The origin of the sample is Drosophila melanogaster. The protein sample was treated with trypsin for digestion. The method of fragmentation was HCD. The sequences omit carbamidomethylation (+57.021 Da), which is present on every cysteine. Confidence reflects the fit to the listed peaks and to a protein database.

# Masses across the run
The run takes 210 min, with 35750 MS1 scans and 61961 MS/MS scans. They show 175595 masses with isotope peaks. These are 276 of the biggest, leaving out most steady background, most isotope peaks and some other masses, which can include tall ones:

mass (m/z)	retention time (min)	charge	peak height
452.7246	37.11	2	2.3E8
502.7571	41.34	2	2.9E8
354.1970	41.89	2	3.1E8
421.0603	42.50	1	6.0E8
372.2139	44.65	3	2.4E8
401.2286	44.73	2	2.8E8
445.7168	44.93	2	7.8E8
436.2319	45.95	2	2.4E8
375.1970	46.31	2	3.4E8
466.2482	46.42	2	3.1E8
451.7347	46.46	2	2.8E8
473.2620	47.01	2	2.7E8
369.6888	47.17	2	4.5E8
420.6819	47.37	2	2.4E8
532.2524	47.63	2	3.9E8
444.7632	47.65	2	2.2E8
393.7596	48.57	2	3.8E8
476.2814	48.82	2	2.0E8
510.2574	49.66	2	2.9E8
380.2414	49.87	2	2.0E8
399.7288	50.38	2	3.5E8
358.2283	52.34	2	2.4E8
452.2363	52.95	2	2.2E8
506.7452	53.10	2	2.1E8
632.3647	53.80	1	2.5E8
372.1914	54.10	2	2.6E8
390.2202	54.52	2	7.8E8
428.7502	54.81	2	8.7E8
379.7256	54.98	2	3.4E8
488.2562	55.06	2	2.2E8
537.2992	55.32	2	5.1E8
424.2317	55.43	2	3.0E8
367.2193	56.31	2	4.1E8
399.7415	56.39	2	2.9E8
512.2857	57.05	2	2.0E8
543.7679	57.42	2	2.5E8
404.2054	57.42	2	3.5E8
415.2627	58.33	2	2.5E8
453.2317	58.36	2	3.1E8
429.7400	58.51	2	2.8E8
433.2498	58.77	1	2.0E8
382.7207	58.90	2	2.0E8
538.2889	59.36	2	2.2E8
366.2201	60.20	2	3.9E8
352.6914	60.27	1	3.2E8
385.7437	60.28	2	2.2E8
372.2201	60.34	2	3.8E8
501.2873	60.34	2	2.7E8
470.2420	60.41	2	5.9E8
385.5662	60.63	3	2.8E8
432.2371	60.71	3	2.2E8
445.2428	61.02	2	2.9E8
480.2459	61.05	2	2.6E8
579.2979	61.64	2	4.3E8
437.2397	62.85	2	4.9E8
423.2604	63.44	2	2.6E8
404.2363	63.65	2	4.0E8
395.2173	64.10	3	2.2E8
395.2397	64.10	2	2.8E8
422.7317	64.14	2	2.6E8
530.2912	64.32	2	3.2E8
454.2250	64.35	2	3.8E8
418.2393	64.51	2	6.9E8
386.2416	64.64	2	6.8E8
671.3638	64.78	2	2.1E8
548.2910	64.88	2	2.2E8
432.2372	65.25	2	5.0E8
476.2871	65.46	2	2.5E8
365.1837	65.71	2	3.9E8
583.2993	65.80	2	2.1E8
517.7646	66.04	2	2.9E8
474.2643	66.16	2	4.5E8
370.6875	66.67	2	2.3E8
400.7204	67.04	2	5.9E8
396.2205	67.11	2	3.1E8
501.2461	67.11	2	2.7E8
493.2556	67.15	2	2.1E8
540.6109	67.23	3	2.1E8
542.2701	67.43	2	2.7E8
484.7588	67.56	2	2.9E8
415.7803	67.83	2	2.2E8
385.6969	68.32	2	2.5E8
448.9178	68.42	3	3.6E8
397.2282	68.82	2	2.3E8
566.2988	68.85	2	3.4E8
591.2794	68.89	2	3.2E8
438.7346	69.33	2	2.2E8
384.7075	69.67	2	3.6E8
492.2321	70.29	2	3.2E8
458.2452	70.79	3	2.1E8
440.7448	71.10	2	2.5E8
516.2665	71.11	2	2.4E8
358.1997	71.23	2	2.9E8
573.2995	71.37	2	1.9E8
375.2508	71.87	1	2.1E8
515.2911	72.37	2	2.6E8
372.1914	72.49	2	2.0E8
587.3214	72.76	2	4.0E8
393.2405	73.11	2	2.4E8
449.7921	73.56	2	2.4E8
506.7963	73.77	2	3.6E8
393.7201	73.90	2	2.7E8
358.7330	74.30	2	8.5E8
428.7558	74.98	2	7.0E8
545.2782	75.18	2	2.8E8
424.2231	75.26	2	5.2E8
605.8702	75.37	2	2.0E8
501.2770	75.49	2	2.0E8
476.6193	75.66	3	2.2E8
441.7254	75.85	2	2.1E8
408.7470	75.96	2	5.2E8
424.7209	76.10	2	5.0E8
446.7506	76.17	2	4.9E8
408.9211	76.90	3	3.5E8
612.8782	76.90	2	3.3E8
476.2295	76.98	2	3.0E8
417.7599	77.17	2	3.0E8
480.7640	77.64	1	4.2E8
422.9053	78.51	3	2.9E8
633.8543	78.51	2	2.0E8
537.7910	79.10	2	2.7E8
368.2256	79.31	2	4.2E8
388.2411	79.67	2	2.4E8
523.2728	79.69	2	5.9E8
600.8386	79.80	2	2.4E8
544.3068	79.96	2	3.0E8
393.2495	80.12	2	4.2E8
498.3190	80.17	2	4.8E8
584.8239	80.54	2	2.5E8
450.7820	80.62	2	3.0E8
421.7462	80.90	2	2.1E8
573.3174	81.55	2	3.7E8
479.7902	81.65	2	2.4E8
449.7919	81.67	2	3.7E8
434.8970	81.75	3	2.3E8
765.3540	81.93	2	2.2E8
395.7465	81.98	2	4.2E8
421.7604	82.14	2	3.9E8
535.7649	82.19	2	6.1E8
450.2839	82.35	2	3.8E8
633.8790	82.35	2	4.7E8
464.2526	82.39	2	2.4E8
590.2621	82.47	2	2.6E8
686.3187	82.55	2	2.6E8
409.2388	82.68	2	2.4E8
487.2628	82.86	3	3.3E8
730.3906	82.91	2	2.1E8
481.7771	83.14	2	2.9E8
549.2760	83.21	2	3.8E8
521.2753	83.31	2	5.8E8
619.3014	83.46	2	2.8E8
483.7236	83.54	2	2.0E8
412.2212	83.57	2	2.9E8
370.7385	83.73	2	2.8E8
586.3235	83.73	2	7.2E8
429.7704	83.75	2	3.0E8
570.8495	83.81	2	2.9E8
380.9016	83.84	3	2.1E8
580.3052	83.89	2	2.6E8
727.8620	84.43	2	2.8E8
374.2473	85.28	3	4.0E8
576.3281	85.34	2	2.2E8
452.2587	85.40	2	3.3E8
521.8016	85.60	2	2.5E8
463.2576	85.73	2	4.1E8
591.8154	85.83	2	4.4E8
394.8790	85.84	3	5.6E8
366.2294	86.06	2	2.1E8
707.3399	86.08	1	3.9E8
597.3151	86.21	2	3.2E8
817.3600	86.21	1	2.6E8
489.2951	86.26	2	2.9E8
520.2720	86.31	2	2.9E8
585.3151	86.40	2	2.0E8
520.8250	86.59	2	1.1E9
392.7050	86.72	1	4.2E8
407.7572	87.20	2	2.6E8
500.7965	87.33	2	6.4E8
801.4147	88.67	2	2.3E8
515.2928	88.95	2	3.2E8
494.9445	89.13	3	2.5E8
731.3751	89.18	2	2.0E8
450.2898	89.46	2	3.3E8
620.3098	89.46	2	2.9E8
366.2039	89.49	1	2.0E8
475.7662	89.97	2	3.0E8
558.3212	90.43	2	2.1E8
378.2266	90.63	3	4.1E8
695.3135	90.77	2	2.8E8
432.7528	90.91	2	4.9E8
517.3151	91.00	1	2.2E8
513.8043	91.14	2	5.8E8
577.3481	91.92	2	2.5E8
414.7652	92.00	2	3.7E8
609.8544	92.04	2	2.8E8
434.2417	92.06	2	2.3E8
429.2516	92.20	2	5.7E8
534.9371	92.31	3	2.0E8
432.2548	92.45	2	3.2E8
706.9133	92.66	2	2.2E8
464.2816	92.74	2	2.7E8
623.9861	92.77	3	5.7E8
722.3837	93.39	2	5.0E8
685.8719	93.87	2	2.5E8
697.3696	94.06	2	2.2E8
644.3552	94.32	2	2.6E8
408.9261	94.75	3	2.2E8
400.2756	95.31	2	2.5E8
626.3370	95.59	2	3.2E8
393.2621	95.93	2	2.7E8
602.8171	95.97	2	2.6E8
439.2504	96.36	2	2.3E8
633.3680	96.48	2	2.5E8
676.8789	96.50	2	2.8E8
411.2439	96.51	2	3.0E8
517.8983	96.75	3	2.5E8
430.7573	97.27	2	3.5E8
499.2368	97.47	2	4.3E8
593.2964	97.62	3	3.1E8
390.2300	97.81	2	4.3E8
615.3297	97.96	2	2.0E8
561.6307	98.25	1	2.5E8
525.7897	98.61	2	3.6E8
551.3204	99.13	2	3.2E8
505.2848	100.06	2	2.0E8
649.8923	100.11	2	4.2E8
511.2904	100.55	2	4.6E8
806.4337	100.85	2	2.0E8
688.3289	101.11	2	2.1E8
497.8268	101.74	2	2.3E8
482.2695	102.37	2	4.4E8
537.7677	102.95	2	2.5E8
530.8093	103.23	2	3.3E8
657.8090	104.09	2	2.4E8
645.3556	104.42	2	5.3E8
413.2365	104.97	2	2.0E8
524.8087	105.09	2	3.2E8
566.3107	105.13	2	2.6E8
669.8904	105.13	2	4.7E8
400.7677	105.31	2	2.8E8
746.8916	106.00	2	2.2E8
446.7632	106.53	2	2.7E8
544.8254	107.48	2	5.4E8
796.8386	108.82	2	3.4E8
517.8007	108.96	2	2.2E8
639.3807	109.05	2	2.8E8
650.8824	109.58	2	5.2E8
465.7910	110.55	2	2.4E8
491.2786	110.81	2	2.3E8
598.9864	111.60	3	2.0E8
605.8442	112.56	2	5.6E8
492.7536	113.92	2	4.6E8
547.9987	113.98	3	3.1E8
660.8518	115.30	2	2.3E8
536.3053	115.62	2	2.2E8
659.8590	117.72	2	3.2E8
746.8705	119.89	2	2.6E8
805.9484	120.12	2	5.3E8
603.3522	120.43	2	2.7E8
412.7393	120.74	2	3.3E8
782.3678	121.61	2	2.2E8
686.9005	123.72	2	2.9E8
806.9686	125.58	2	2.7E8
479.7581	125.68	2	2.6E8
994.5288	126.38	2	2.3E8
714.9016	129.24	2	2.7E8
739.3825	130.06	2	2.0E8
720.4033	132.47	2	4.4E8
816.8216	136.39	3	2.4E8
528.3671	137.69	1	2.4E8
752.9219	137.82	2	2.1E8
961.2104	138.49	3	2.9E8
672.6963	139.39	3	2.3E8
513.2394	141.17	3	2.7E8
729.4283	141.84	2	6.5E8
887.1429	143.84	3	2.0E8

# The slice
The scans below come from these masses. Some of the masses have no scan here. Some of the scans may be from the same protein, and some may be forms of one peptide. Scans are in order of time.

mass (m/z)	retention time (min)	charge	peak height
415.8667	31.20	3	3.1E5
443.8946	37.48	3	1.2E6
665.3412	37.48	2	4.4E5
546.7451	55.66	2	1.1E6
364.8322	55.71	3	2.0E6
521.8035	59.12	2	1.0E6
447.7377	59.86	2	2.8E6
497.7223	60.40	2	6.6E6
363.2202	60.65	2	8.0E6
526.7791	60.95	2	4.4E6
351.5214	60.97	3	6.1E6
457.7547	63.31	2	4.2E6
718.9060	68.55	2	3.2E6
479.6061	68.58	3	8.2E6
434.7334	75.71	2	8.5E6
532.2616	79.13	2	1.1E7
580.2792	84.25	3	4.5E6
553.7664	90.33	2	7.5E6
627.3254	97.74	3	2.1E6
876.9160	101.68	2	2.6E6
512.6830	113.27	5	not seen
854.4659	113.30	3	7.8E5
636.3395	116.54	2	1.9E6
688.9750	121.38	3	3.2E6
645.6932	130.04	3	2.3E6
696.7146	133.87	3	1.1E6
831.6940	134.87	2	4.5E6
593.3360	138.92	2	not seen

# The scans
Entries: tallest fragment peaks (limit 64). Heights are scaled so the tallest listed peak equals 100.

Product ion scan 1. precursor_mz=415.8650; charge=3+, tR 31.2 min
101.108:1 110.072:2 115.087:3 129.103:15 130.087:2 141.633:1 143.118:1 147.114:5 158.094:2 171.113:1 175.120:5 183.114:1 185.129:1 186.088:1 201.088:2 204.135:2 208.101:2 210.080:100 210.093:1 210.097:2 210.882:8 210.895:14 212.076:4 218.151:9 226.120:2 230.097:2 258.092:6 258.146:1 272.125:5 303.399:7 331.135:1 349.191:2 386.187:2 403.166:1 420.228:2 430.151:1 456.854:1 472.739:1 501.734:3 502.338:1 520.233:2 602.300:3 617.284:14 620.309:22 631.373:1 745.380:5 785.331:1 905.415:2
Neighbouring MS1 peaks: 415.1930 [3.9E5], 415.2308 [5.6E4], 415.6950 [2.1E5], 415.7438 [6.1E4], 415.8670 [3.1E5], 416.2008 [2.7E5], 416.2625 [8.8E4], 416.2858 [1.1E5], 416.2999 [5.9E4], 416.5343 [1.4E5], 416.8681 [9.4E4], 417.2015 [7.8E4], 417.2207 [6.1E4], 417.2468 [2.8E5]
Ion assignments:
175.120 y1
520.233 y4
617.284 y5
745.380 y6
905.415 y7
501.734 y8++
158.094 y1-NH3
226.120 b2-H2O
101.108 a1
Sequence: KDPCKPNACR
Assignment confidence: highly likely
Source protein: GH02741p1 (CG9865(uORF1), B7YZN8)

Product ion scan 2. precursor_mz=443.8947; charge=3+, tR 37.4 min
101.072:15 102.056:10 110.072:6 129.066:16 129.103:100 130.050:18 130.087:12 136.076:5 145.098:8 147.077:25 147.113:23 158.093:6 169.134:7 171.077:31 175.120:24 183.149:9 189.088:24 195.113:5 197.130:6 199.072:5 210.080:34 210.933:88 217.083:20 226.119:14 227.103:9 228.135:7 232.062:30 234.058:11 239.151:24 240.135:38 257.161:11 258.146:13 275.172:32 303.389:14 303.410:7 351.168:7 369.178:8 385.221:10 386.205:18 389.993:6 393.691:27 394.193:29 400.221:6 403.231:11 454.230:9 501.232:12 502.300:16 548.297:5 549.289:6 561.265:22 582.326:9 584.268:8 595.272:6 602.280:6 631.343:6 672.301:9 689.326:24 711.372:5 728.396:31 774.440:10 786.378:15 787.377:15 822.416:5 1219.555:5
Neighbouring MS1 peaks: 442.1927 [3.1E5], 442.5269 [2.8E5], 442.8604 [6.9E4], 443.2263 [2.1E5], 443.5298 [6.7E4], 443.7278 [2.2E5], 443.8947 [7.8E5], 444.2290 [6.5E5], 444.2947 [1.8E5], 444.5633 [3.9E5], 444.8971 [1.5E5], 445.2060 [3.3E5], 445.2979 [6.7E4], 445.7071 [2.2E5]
Ion assignments:
147.077 y1
275.172 y2
403.231 y3
502.300 y4
631.343 y5
728.396 y6
217.083 b2
602.280 b5
129.066 y1-H2O
130.050 y1-NH3
257.161 y2-H2O
258.146 y2-NH3
385.221 y3-H2O
386.205 y3-NH3
711.372 y6-NH3
548.297 y9-H2O++
199.072 b2-H2O
584.268 b5-H2O
189.088 a2
454.230 internal PEVQ
501.232 internal DQKE
582.326 internal PEVQK
101.072 Imm-Q
102.056 Imm-E
Sequence: TDQKEPEVQKQ
Assignment confidence: almost certain
Source protein: LD37882p1 (Dmel\CG42496, E1JGR4)

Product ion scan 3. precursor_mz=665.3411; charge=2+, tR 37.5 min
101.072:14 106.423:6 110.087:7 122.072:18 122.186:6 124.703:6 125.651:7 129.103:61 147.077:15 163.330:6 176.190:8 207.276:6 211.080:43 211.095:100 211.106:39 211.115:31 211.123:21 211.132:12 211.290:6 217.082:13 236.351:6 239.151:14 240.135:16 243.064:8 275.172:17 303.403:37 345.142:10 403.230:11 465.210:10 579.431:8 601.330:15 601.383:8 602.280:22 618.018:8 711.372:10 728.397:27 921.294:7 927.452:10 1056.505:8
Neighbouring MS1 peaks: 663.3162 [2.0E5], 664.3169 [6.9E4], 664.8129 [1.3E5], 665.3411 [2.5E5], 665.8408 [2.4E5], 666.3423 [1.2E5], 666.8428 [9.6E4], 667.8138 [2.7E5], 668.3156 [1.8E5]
The same neutral mass as scan 2, at another charge and at about the same time. Recurring here: scan 2's b2, b5, y1, y2, y3 and y6.
Ion assignments:
147.077 y1
275.172 y2
403.230 y3
728.397 y6
217.082 b2
345.142 b3
602.280 b5
927.452 b8
711.372 y6-NH3
101.072 Imm-Q
Sequence: TDQKEPEVQKQ
Assignment confidence: almost certain
Source protein: LD37882p1 (Dmel\CG42496, E1JGR4)

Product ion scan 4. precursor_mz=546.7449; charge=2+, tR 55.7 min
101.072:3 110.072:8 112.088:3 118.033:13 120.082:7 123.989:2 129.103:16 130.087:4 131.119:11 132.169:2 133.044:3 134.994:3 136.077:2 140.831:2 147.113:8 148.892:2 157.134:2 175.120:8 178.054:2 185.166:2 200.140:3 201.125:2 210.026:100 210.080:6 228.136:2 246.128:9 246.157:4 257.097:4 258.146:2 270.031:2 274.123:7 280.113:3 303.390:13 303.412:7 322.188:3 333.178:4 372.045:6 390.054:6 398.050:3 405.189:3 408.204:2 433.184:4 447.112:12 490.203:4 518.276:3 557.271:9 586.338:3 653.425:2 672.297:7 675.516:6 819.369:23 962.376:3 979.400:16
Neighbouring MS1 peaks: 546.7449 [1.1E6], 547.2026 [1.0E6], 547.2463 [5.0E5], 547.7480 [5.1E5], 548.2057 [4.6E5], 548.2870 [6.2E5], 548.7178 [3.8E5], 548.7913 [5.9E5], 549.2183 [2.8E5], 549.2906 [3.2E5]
Ion assignments:
147.113 y1
333.178 y3
557.271 y5
672.297 y6
819.369 y7
979.400 y8
490.203 y8++
274.123 b2
129.103 y1-H2O
130.087 y1-NH3
258.146 y2-H2O
962.376 y8-NH3
246.128 a2
110.072 Imm-H
120.082 Imm-F
133.044 Imm-C(cam)
Sequence: ICFDSHGEK
Assignment confidence: almost certain
Source protein: Large ribosomal subunit protein mL64 (CRIF, Q9VP13)

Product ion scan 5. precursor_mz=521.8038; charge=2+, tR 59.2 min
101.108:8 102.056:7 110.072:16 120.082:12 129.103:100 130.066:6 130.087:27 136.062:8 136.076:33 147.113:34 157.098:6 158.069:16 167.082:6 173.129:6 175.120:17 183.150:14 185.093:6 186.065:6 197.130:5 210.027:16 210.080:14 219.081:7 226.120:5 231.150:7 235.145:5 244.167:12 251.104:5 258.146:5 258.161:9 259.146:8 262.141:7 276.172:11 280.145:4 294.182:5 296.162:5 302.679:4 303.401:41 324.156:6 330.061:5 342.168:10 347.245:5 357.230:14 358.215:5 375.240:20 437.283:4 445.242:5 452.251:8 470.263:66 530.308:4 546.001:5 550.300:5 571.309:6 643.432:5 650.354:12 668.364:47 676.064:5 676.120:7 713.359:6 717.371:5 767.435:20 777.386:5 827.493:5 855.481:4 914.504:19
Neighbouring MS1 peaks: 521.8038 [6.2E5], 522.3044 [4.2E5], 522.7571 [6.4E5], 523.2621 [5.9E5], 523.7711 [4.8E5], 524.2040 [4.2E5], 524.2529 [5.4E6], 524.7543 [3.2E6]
Ion assignments:
147.113 y1
470.263 y4
571.309 y5
668.364 y6
914.504 y8
276.172 b2
375.240 b3
129.103 y1-H2O
130.087 y1-NH3
258.146 y2-H2O
452.251 y4-H2O
650.354 y6-H2O
258.161 b2-H2O
259.146 b2-NH3
357.230 b3-H2O
358.215 b3-NH3
101.108 a1
347.245 a3
197.130 internal VP
296.162 internal PTP
324.156 internal PPE
102.056 Imm-E
120.082 Imm-F
Sequence: KFVPTPPEK
Assignment confidence: almost certain
Source protein: LD37882p1 (Dmel\CG42496, E1JGR4)

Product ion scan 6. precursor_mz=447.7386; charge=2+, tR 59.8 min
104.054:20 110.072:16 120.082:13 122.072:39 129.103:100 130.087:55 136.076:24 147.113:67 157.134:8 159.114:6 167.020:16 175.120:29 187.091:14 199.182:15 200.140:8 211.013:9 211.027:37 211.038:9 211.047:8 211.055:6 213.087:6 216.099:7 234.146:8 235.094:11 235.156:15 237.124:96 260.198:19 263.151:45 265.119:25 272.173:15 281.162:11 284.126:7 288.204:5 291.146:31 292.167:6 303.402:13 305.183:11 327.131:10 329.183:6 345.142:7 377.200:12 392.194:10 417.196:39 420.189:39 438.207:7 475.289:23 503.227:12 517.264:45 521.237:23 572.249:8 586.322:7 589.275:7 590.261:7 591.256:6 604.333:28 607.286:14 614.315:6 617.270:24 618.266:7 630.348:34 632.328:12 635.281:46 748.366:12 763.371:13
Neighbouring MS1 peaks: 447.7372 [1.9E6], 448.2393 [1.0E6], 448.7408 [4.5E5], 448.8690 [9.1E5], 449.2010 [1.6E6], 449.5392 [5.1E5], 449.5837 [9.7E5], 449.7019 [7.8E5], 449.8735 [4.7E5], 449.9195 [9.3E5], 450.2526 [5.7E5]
Ion assignments:
147.113 y1
234.146 y2
305.183 y3
517.264 y5
630.348 y6
265.119 b2
129.103 y1-H2O
130.087 y1-NH3
237.124 a2
284.126 internal PDA
136.076 Imm-Y
Sequence: TYLPDASK
Assignment confidence: highly likely
Source protein: GH02741p1 (CG9865(uORF1), B7YZN8)

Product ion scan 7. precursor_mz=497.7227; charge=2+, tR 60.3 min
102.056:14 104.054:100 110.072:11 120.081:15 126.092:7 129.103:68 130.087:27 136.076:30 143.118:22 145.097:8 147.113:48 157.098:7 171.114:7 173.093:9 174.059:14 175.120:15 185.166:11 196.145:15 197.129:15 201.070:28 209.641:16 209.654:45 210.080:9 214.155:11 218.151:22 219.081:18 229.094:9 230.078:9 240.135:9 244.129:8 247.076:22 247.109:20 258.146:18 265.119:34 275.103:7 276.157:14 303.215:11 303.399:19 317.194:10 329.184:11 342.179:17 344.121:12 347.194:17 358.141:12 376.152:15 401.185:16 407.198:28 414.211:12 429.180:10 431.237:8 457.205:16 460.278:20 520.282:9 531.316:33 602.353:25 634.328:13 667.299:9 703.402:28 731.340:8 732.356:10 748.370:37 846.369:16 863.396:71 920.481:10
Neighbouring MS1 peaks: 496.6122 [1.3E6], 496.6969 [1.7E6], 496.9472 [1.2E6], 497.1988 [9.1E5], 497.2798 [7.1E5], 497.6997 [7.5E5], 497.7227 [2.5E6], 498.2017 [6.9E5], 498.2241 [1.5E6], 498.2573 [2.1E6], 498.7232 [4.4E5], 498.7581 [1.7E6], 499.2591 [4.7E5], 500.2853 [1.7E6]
Ion assignments:
147.113 y1
276.157 y2
407.198 y3
520.282 y4
634.328 y5
748.370 y6
863.396 y7
247.076 b2
129.103 y1-H2O
130.087 y1-NH3
258.146 y2-H2O
731.340 y6-NH3
846.369 y7-NH3
219.081 a2
342.179 internal NNL
344.121 internal DNN
457.205 internal DNNL
102.056 Imm-E
104.054 Imm-M
Sequence: MDNNLMEK
Assignment confidence: almost certain
Source protein: LD37882p1 (Dmel\CG42496, E1JGR4)
Probable co-eluting peptide: EYTAAIEAK, charge 2, m/z 498.26; its peaks: y2 218.151, y3 347.194, y4 460.278, y5 531.316, y6 602.353, y7 703.402

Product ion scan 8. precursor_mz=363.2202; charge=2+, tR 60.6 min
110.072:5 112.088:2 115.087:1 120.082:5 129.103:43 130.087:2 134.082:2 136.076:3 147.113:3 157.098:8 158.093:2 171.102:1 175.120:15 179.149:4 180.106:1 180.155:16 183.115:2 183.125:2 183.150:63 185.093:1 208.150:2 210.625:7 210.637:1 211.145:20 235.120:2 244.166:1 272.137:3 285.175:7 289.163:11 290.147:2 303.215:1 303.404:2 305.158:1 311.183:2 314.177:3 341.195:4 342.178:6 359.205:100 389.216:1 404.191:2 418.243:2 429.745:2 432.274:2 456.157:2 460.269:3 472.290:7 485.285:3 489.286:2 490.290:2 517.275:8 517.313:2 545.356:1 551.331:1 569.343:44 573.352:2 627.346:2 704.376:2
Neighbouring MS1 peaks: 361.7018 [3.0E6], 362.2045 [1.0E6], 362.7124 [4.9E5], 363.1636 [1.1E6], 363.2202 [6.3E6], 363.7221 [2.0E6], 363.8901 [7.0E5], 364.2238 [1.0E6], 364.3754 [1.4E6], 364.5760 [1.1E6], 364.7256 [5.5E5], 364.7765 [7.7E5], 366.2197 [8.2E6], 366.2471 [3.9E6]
Ion assignments:
175.120 y1
359.205 y3
472.290 y4
569.343 y5
285.175 y5++
157.098 b2
158.093 y1-NH3
341.195 y3-H2O
342.178 y3-NH3
551.331 y5-H2O
129.103 a2
183.150 internal PI-CO
185.093 internal PS
211.145 internal PI
112.088 Imm-R-NH3
Sequence: GVPIPSR
Assignment confidence: more likely than not
Source protein: Large ribosomal subunit protein uL15m (mRpL15, Q9VPF6), if the peptide is right

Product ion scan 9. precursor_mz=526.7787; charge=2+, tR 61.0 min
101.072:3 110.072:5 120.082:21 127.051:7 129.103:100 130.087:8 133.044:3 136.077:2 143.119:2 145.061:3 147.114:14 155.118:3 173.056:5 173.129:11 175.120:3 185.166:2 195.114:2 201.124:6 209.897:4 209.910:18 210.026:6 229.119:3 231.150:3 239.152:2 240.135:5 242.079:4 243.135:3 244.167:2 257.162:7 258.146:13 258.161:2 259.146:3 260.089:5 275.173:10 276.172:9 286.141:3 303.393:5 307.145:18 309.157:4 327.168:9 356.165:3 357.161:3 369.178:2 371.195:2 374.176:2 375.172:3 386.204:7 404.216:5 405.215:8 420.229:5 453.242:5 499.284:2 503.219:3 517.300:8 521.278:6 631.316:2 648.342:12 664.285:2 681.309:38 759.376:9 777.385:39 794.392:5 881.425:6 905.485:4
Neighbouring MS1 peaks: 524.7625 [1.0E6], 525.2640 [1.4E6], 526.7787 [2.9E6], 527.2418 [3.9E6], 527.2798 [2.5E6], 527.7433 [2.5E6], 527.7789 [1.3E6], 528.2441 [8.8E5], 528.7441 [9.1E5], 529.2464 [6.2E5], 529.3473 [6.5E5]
Ion assignments:
147.114 y1
275.173 y2
404.216 y3
517.300 y4
648.342 y5
777.385 y6
905.485 y7
453.242 y7++
276.172 b2
405.215 b3
129.103 y1-H2O
130.087 y1-NH3
257.162 y2-H2O
258.146 y2-NH3
386.204 y3-H2O
759.376 y6-H2O
258.161 b2-H2O
259.146 b2-NH3
356.165 internal EML-H2O
371.195 internal LEQ
374.176 internal EML
503.219 internal EMLE
101.072 Imm-Q
120.082 Imm-F
Sequence: FKEMLEQK
Assignment confidence: almost certain
Source protein: Large ribosomal subunit protein mL64 (CRIF, Q9VP13)

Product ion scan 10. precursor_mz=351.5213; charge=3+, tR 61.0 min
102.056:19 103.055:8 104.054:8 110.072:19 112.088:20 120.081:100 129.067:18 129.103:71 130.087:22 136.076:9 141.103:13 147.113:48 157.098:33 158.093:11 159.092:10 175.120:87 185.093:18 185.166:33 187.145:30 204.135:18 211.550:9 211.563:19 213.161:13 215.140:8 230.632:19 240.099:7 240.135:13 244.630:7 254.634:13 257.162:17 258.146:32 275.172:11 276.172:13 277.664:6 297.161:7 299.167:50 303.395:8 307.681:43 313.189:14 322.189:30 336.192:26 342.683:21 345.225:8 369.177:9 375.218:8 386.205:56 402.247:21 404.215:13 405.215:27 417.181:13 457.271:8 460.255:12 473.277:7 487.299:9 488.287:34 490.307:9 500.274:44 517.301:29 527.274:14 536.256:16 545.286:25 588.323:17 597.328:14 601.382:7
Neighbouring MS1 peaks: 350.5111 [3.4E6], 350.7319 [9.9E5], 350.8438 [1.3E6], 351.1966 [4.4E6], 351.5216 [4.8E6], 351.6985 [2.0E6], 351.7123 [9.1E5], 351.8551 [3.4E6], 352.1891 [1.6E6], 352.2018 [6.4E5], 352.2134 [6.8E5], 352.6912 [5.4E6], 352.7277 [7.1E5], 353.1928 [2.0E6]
Same neutral mass as scan 9, at another charge and at about the same time. Recurring here: that scan's b2, b3, y1, y2, y3 and y4.
Ion assignments:
147.113 y1
275.172 y2
404.215 y3
517.301 y4
276.172 b2
405.215 b3
536.256 b4
129.103 y1-H2O
130.087 y1-NH3
257.162 y2-H2O
258.146 y2-NH3
386.205 y3-H2O
500.274 y4-NH3
102.056 Imm-E
104.054 Imm-M
120.081 Imm-F
Sequence: FKEMLEQK
Assignment confidence: almost certain
Source protein: Large ribosomal subunit protein mL64 (CRIF, Q9VP13)

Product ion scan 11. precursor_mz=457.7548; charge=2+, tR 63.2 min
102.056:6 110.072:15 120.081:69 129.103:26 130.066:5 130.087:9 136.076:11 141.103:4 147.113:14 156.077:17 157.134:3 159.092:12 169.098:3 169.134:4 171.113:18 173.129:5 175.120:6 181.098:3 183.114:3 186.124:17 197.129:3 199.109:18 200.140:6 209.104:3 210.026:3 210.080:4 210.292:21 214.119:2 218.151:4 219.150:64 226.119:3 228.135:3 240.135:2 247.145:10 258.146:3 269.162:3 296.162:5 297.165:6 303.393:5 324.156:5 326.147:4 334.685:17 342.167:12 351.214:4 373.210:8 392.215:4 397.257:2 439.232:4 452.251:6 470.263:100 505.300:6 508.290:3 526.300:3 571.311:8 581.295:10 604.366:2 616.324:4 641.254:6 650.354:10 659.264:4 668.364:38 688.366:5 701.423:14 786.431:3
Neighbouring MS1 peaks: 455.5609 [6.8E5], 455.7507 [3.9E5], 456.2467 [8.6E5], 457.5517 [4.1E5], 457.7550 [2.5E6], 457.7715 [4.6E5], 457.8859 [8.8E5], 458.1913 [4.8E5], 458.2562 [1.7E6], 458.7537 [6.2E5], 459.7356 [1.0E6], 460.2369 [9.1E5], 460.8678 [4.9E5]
Relative to scan 5, the neutral mass is about 128.10 Da lighter. The peaks in common include that scan's y1, y4, y5 and y6. Shifted by that mass: scan 5's b3 to 247.145 (b2 here).
Ion assignments:
147.113 y1
373.210 y3
470.263 y4
571.311 y5
668.364 y6
334.685 y6++
247.145 b2
129.103 y1-H2O
130.087 y1-NH3
258.146 y2-H2O
452.251 y4-H2O
650.354 y6-H2O
219.150 a2
169.134 internal VP-CO
171.113 internal PT-CO
181.098 internal PT-H2O
197.129 internal VP
199.109 internal PT
296.162 internal PTP
324.156 internal PPE
102.056 Imm-E
120.081 Imm-F
Sequence: FVPTPPEK
Assignment confidence: almost certain
Source protein: LD37882p1 (Dmel\CG42496, E1JGR4)

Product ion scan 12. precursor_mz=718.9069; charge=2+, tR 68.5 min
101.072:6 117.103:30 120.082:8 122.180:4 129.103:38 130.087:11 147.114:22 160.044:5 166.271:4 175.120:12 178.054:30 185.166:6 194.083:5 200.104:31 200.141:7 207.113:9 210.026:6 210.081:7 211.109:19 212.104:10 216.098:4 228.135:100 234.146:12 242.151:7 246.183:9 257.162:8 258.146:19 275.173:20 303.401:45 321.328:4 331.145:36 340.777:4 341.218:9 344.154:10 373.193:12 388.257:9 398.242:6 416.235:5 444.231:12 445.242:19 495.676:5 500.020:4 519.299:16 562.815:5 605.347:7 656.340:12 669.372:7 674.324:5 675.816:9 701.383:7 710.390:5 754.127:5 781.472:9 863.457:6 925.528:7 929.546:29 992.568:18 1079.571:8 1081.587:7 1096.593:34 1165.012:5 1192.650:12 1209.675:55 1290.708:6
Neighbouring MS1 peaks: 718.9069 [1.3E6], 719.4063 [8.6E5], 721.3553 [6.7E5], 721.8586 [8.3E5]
Ion assignments:
147.114 y1
234.146 y2
445.242 y4
656.340 y6
925.528 y8
1096.593 y10
1209.675 y11
605.347 y11++
669.372 y12++
228.135 b2
341.218 b3
398.242 b4
781.472 b7
992.568 b9
1290.708 b12
129.103 y1-H2O
130.087 y1-NH3
1079.571 y10-NH3
1192.650 y11-NH3
211.109 b2-NH3
200.141 a2
710.390 precursor-NH3++
212.104 internal PN
242.151 internal QI
101.072 Imm-Q
Sequence: VQIGNLRPNPNSK
Assignment confidence: almost certain
Source protein: Large ribosomal subunit protein uL15m (mRpL15, Q9VPF6)

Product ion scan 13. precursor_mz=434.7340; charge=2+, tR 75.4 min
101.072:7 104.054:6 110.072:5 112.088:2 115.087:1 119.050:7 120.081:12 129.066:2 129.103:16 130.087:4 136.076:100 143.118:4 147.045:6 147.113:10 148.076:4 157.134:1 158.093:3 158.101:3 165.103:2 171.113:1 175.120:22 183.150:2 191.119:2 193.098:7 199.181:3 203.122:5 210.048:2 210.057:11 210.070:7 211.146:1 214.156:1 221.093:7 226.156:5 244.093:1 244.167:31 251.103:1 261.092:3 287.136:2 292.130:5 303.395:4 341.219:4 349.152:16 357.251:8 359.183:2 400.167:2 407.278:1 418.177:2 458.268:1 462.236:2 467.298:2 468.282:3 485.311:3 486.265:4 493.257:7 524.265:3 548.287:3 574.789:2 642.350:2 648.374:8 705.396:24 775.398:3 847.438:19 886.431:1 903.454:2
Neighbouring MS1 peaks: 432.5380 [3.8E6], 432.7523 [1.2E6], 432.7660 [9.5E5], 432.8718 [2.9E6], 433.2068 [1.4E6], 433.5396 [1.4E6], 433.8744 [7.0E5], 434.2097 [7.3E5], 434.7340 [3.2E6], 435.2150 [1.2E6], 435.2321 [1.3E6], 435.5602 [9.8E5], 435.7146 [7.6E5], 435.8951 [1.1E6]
Ion assignments:
147.113 y1
244.167 y2
357.251 y3
485.311 y4
648.374 y5
705.396 y6
221.093 b2
129.103 y1-H2O
130.087 y1-NH3
226.156 y2-H2O
467.298 y4-H2O
468.282 y4-NH3
193.098 a2
183.150 internal LP-CO
211.146 internal LP
292.130 internal YQ
349.152 internal GYQ
462.236 internal GYQL
101.072 Imm-Q
136.076 Imm-Y
Sequence: YGYQLPK
Assignment confidence: almost certain
Source protein: Large ribosomal subunit protein uL15m (mRpL15, Q9VPF6)

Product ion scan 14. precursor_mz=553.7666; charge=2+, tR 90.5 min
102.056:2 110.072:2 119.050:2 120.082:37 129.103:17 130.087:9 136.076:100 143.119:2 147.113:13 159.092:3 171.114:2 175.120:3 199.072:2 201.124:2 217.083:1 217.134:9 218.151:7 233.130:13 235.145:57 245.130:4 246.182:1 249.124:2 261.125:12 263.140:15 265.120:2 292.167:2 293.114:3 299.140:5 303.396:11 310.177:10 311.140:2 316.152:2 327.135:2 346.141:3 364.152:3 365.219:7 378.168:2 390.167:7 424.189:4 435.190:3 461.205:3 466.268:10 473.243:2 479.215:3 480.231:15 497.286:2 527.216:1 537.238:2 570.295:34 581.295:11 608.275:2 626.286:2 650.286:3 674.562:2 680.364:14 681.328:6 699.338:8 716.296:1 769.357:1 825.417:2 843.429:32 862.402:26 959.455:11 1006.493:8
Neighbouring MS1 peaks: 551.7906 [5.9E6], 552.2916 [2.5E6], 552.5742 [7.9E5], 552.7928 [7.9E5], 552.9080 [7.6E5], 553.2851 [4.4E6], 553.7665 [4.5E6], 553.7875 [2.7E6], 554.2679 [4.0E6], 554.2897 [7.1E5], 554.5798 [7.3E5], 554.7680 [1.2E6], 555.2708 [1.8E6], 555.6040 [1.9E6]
Ion assignments:
147.113 y1
310.177 y2
473.243 y3
570.295 y4
699.338 y5
862.402 y6
959.455 y7
480.231 y7++
245.130 b2
537.238 b4
129.103 y1-H2O
130.087 y1-NH3
292.167 y2-H2O
681.328 y5-H2O
217.134 a2
233.130 internal PY-CO
261.125 internal PY
265.120 internal YE-CO
293.114 internal YE
299.140 internal YY-CO
327.135 internal YY
390.167 internal PYE
424.189 internal PYY
650.286 internal PYEPY
102.056 Imm-E
120.082 Imm-F
136.076 Imm-Y
Sequence: FPYEPYYK
Assignment confidence: almost certain
Source protein: Large ribosomal subunit protein uL15m (mRpL15, Q9VPF6)
Probable co-eluting peptide: VYYVDTFAK, charge 2, m/z 553.29; its peaks: y2 218.151, b2 263.140, y3 365.219, y4 466.268, y5 581.295, y6 680.364, y7 843.429, y8 1006.493

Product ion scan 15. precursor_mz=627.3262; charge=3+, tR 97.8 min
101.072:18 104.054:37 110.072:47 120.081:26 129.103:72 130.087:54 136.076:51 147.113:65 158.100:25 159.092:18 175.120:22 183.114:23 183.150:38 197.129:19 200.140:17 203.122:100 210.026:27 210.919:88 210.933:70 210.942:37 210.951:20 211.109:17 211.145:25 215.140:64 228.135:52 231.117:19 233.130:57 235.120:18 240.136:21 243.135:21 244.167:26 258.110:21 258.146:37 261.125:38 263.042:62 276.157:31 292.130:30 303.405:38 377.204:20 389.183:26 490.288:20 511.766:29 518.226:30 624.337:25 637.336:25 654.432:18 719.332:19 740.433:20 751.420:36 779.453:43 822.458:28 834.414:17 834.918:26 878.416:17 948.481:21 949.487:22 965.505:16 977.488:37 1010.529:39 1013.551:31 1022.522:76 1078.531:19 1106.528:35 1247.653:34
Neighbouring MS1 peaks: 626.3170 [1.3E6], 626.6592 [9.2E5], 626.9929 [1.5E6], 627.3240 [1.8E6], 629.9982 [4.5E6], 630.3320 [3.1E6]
Ion assignments:
147.113 y1
276.157 y2
377.204 y3
490.288 y4
740.433 y6
1013.551 y8
1247.653 y10
624.337 y10++
834.414 y13++
211.145 b2
129.103 y1-H2O
130.087 y1-NH3
258.146 y2-H2O
183.150 a2
389.183 internal PYQ
518.226 internal PYQE
101.072 Imm-Q
110.072 Imm-H
136.076 Imm-Y
159.092 Imm-W
834.918 y13++ 13C
Sequence: LPYQEPHSWIHLTEK selected as M+2
Assignment confidence: almost certain
Source protein: Large ribosomal subunit protein mL64 (CRIF, Q9VP13)

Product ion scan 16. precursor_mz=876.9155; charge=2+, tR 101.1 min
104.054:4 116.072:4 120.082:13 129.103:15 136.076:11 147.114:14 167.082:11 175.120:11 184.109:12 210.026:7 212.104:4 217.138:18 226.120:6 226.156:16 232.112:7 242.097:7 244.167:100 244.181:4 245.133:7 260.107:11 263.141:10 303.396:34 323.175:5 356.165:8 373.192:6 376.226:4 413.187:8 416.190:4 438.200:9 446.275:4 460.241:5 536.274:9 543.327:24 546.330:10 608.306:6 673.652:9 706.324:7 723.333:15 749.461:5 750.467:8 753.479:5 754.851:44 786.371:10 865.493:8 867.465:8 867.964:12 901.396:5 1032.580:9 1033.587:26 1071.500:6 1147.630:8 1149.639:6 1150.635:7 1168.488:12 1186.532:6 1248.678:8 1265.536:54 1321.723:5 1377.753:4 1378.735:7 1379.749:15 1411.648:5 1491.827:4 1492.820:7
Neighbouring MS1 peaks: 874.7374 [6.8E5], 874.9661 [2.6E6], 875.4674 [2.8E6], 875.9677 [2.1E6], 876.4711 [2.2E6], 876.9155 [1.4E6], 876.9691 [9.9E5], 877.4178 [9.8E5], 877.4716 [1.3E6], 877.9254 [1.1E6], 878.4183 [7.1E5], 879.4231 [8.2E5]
Ion assignments:
147.114 y1
244.167 y2
460.241 y4
786.371 y6
901.396 y7
1071.500 y9
1186.532 y10
1411.648 y12
706.324 y12++
754.851 y13++
245.133 b2
129.103 y1-H2O
226.156 y2-H2O
217.138 a2
323.175 internal PPQ
438.200 internal PPQD
608.306 internal PPQDAV
104.054 Imm-M
136.076 Imm-Y
Sequence: MLPPQDAVDYYTDPK
Assignment confidence: almost certain
Source protein: Large ribosomal subunit protein uL15m (mRpL15, Q9VPF6)

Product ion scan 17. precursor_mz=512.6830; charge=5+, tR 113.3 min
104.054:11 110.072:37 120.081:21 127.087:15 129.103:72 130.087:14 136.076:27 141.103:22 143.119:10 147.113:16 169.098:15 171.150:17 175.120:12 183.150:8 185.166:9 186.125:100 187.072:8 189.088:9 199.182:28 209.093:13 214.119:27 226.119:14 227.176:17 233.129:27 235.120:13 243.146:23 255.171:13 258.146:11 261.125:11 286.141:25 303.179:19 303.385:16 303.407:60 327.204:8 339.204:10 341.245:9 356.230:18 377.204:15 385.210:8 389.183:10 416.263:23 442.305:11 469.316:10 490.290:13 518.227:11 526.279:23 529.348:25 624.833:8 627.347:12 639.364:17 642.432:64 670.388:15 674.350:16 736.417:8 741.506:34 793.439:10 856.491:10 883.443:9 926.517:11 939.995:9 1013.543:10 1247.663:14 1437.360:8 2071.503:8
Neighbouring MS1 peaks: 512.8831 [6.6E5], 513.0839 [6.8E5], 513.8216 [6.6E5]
Ion assignments:
147.113 y1
377.204 y3
490.290 y4
627.347 y5
926.517 y7
1013.543 y8
1247.663 y10
214.119 b2
327.204 b3
129.103 y1-H2O
130.087 y1-NH3
258.146 y2-H2O
186.125 a2
356.230 internal LNK
389.183 internal PYQ
469.316 internal LLNK
518.227 internal PYQE
110.072 Imm-H
136.076 Imm-Y
Sequence: NVLLNKLPYQEPHSWIHLTEK
Assignment confidence: highly likely
Source protein: Large ribosomal subunit protein mL64 (CRIF, Q9VP13)

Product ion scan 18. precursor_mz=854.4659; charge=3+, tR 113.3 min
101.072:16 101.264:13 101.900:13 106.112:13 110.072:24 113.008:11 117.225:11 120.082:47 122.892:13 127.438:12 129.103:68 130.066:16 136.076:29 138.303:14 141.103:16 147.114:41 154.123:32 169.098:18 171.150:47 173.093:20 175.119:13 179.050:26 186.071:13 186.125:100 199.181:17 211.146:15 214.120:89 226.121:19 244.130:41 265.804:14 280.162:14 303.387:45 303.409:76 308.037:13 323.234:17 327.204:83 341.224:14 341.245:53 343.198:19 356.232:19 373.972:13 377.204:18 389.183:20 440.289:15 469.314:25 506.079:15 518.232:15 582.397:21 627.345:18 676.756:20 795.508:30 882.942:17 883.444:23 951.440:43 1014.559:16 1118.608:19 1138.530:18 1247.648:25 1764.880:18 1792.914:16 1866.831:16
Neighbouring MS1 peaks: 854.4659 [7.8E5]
Ion assignments:
147.114 y1
377.204 y3
627.345 y5
1247.648 y10
1764.880 y14
882.942 y14++
214.120 b2
327.204 b3
440.289 b4
795.508 b7
129.103 y1-H2O
186.125 a2
356.232 internal LNK
389.183 internal PYQ
469.314 internal LLNK
101.072 Imm-Q
110.072 Imm-H
136.076 Imm-Y
883.444 y14++ 13C
Sequence: NVLLNKLPYQEPHSWIHLTEK selected as M+2
Assignment confidence: highly likely
Source protein: Large ribosomal subunit protein mL64 (CRIF, Q9VP13)

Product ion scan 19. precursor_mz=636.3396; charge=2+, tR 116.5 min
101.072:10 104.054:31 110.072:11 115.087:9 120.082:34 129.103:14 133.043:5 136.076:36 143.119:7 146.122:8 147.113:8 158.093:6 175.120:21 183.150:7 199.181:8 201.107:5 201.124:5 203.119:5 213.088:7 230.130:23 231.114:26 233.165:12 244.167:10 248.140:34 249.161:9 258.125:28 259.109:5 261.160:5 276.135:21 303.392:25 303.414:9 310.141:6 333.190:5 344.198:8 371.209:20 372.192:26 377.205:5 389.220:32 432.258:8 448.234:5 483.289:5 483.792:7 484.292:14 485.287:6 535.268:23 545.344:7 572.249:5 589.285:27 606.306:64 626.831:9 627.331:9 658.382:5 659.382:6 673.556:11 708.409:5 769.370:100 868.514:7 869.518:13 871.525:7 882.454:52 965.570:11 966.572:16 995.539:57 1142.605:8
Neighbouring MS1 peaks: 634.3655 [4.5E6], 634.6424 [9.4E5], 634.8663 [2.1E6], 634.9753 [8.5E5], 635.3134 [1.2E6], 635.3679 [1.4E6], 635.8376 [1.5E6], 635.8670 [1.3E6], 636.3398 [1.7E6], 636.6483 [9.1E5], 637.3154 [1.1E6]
Ion assignments:
175.120 y1
448.234 y3
535.268 y4
606.306 y5
769.370 y6
882.454 y7
995.539 y8
1142.605 y9
276.135 b2
389.220 b3
158.093 y1-NH3
589.285 y5-NH3
258.125 b2-H2O
259.109 b2-NH3
371.209 b3-H2O
372.192 b3-NH3
484.292 b4-H2O
101.072 a1
248.140 a2
626.831 precursor-H2O++
233.165 internal FL-CO
261.160 internal FL
120.082 Imm-F
133.043 Imm-C(cam)
136.076 Imm-Y
627.331 precursor-H2O++ 13C
Sequence: QFLLYASCLR selected as M+1
Assignment confidence: almost certain
Source protein: LD37882p1 (Dmel\CG42496, E1JGR4)

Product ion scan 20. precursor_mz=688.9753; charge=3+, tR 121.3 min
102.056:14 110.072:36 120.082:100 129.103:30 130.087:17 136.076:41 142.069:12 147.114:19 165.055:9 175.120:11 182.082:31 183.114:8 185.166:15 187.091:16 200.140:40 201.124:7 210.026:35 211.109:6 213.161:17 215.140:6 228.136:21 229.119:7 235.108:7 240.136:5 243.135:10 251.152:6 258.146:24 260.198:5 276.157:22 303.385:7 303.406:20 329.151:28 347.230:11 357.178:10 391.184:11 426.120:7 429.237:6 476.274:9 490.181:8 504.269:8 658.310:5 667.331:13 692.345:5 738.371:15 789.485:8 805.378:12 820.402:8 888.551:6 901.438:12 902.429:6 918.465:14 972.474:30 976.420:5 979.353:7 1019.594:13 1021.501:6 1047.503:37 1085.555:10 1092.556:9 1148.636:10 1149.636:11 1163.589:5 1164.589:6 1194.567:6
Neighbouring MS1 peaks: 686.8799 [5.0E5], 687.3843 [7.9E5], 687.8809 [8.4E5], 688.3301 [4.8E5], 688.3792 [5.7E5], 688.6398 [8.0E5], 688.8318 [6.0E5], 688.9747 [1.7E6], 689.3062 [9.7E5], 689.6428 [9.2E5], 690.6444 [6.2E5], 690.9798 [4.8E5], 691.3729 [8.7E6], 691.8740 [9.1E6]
Ion assignments: -
Sequence: none found

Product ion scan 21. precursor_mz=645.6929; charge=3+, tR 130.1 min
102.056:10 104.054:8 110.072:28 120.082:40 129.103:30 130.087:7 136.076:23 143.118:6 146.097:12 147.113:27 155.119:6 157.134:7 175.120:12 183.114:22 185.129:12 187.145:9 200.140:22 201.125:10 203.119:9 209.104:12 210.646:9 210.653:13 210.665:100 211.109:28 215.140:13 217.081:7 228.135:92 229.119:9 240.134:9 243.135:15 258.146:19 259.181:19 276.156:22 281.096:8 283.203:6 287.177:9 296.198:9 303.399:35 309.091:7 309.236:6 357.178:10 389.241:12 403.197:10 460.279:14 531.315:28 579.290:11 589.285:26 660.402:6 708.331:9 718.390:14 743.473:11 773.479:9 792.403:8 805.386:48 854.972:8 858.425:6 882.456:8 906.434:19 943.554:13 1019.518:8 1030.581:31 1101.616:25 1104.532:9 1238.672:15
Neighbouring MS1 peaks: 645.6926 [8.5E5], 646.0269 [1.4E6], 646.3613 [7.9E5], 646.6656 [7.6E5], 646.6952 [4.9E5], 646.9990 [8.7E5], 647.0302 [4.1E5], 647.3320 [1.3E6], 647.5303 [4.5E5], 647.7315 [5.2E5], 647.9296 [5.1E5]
Ion assignments:
147.113 y1
276.156 y2
389.241 y3
460.279 y4
531.315 y5
743.473 y7
943.554 y9
1030.581 y10
1101.616 y11
1238.672 y12
228.135 b2
129.103 y1-H2O
130.087 y1-NH3
258.146 y2-H2O
211.109 b2-NH3
1104.532 b10-NH3
200.140 a2
357.178 internal NIE
102.056 Imm-E
110.072 Imm-H
Sequence: INIEVQHASEAVIAAIEK
Assignment confidence: almost certain
Source protein: Large ribosomal subunit protein uL15m (mRpL15, Q9VPF6)

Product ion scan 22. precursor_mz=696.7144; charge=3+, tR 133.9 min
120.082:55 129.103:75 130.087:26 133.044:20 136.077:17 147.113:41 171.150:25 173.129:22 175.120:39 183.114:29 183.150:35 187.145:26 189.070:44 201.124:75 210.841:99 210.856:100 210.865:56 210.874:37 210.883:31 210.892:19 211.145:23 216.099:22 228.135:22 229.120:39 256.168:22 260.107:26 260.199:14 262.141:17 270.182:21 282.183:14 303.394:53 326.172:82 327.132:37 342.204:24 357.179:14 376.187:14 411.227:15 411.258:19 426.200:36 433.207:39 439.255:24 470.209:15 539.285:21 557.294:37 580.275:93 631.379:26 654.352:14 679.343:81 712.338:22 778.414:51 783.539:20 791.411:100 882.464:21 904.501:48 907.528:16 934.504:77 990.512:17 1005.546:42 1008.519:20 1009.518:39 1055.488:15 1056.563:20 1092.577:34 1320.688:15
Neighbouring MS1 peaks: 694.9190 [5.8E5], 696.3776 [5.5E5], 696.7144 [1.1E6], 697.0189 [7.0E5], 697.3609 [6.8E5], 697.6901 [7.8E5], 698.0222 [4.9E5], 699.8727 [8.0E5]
Ion assignments:
147.113 y1
260.199 y2
187.145 y3++
631.379 y6
791.411 y7
904.501 y8
1005.546 y9
1092.577 y10
1320.688 y12
229.120 b2
342.204 b3
557.294 b5
654.352 b6
882.464 b8
129.103 y1-H2O
130.087 y1-NH3
411.227 b4-H2O
539.285 b5-H2O
201.124 a2
326.172 internal PID
439.255 internal PIDI
133.044 Imm-C(cam)
Sequence: IDISQPIDISTLCNSGLLK selected as M+1
Assignment confidence: almost certain
Source protein: Large ribosomal subunit protein uL15m (mRpL15, Q9VPF6)

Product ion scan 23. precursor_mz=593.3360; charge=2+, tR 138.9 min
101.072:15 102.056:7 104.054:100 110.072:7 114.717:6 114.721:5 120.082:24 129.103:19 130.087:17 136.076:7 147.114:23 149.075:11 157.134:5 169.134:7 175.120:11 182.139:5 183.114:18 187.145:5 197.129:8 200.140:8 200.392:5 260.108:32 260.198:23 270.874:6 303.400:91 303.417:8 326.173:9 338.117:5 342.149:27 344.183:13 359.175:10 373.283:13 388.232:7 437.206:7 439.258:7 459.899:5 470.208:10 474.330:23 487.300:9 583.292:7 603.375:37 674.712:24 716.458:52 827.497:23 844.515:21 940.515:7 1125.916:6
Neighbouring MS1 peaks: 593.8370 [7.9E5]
Ion assignments:
147.114 y1
260.198 y2
373.283 y3
474.330 y4
603.375 y5
716.458 y6
844.515 y7
342.149 b3
470.208 b4
583.292 b5
129.103 y1-H2O
130.087 y1-NH3
827.497 y7-NH3
183.114 a2
260.108 internal MQ
326.173 internal LET-H2O
344.183 internal LET
359.175 internal VMQ
101.072 Imm-Q
102.056 Imm-E
104.054 Imm-M
Sequence: (pyro)-QVMQLETLLK
Assignment confidence: almost certain
Source protein: Large ribosomal subunit protein mL64 (CRIF, Q9VP13)

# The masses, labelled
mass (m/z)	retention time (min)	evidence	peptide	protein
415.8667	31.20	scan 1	KDPCKPNACR	GH02741p1 (B7YZN8)
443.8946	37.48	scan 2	TDQKEPEVQKQ	LD37882p1 (E1JGR4)
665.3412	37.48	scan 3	TDQKEPEVQKQ	LD37882p1 (E1JGR4)
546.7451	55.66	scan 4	ICFDSHGEK	CRIF
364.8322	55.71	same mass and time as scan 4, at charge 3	ICFDSHGEK	CRIF
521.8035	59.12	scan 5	KFVPTPPEK	LD37882p1 (E1JGR4)
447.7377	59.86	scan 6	TYLPDASK	GH02741p1 (B7YZN8)
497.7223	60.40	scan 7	MDNNLMEK	LD37882p1 (E1JGR4)
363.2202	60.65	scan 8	GVPIPSR (uncertain)	mRpL15, if the peptide is right
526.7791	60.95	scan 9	FKEMLEQK	CRIF
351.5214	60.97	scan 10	FKEMLEQK	CRIF
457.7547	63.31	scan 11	FVPTPPEK	LD37882p1 (E1JGR4)
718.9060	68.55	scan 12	VQIGNLRPNPNSK	mRpL15
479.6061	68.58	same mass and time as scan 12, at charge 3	VQIGNLRPNPNSK	mRpL15
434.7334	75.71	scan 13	YGYQLPK	mRpL15
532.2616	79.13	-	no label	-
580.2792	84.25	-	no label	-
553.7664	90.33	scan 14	FPYEPYYK	mRpL15
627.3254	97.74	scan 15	LPYQEPHSWIHLTEK selected as M+2	CRIF
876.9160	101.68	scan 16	MLPPQDAVDYYTDPK	mRpL15
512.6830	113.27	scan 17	NVLLNKLPYQEPHSWIHLTEK	CRIF
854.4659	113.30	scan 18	NVLLNKLPYQEPHSWIHLTEK selected as M+2	CRIF
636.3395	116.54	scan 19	QFLLYASCLR selected as M+1	LD37882p1 (E1JGR4)
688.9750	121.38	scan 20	no label	-
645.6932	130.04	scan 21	INIEVQHASEAVIAAIEK	mRpL15
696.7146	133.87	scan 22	IDISQPIDISTLCNSGLLK selected as M+1	mRpL15
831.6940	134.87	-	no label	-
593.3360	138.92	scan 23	(pyro)-QVMQLETLLK	CRIF

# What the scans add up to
- Scans 1 and 6: 2 peptides of GH02741p1 (CG9865(uORF1), B7YZN8). These scans cover residues 6-15 and 59-66 of its 76 residues.
- Scans 2, 3, 5, 7, 11 and 19: 5 peptides of LD37882p1 (Dmel\CG42496, E1JGR4). These scans cover residues 10-18, 32-41, 62-69 and 84-94 of its 94 residues.
- Scans 4, 9, 10, 15, 17, 18 and 23: 5 peptides of Large ribosomal subunit protein mL64 (CRIF, Q9VP13). These scans cover residues 58-78, 97-105, 109-118 and 195-202 of its 232 residues.
- Scans 12, 13, 14, 16, 21 and 22: 6 peptides of Large ribosomal subunit protein uL15m (mRpL15, Q9VPF6). These scans cover residues 21-33, 77-84, 109-127, 151-168, 203-217 and 239-245 of its 286 residues. Scan 8 may belong here too.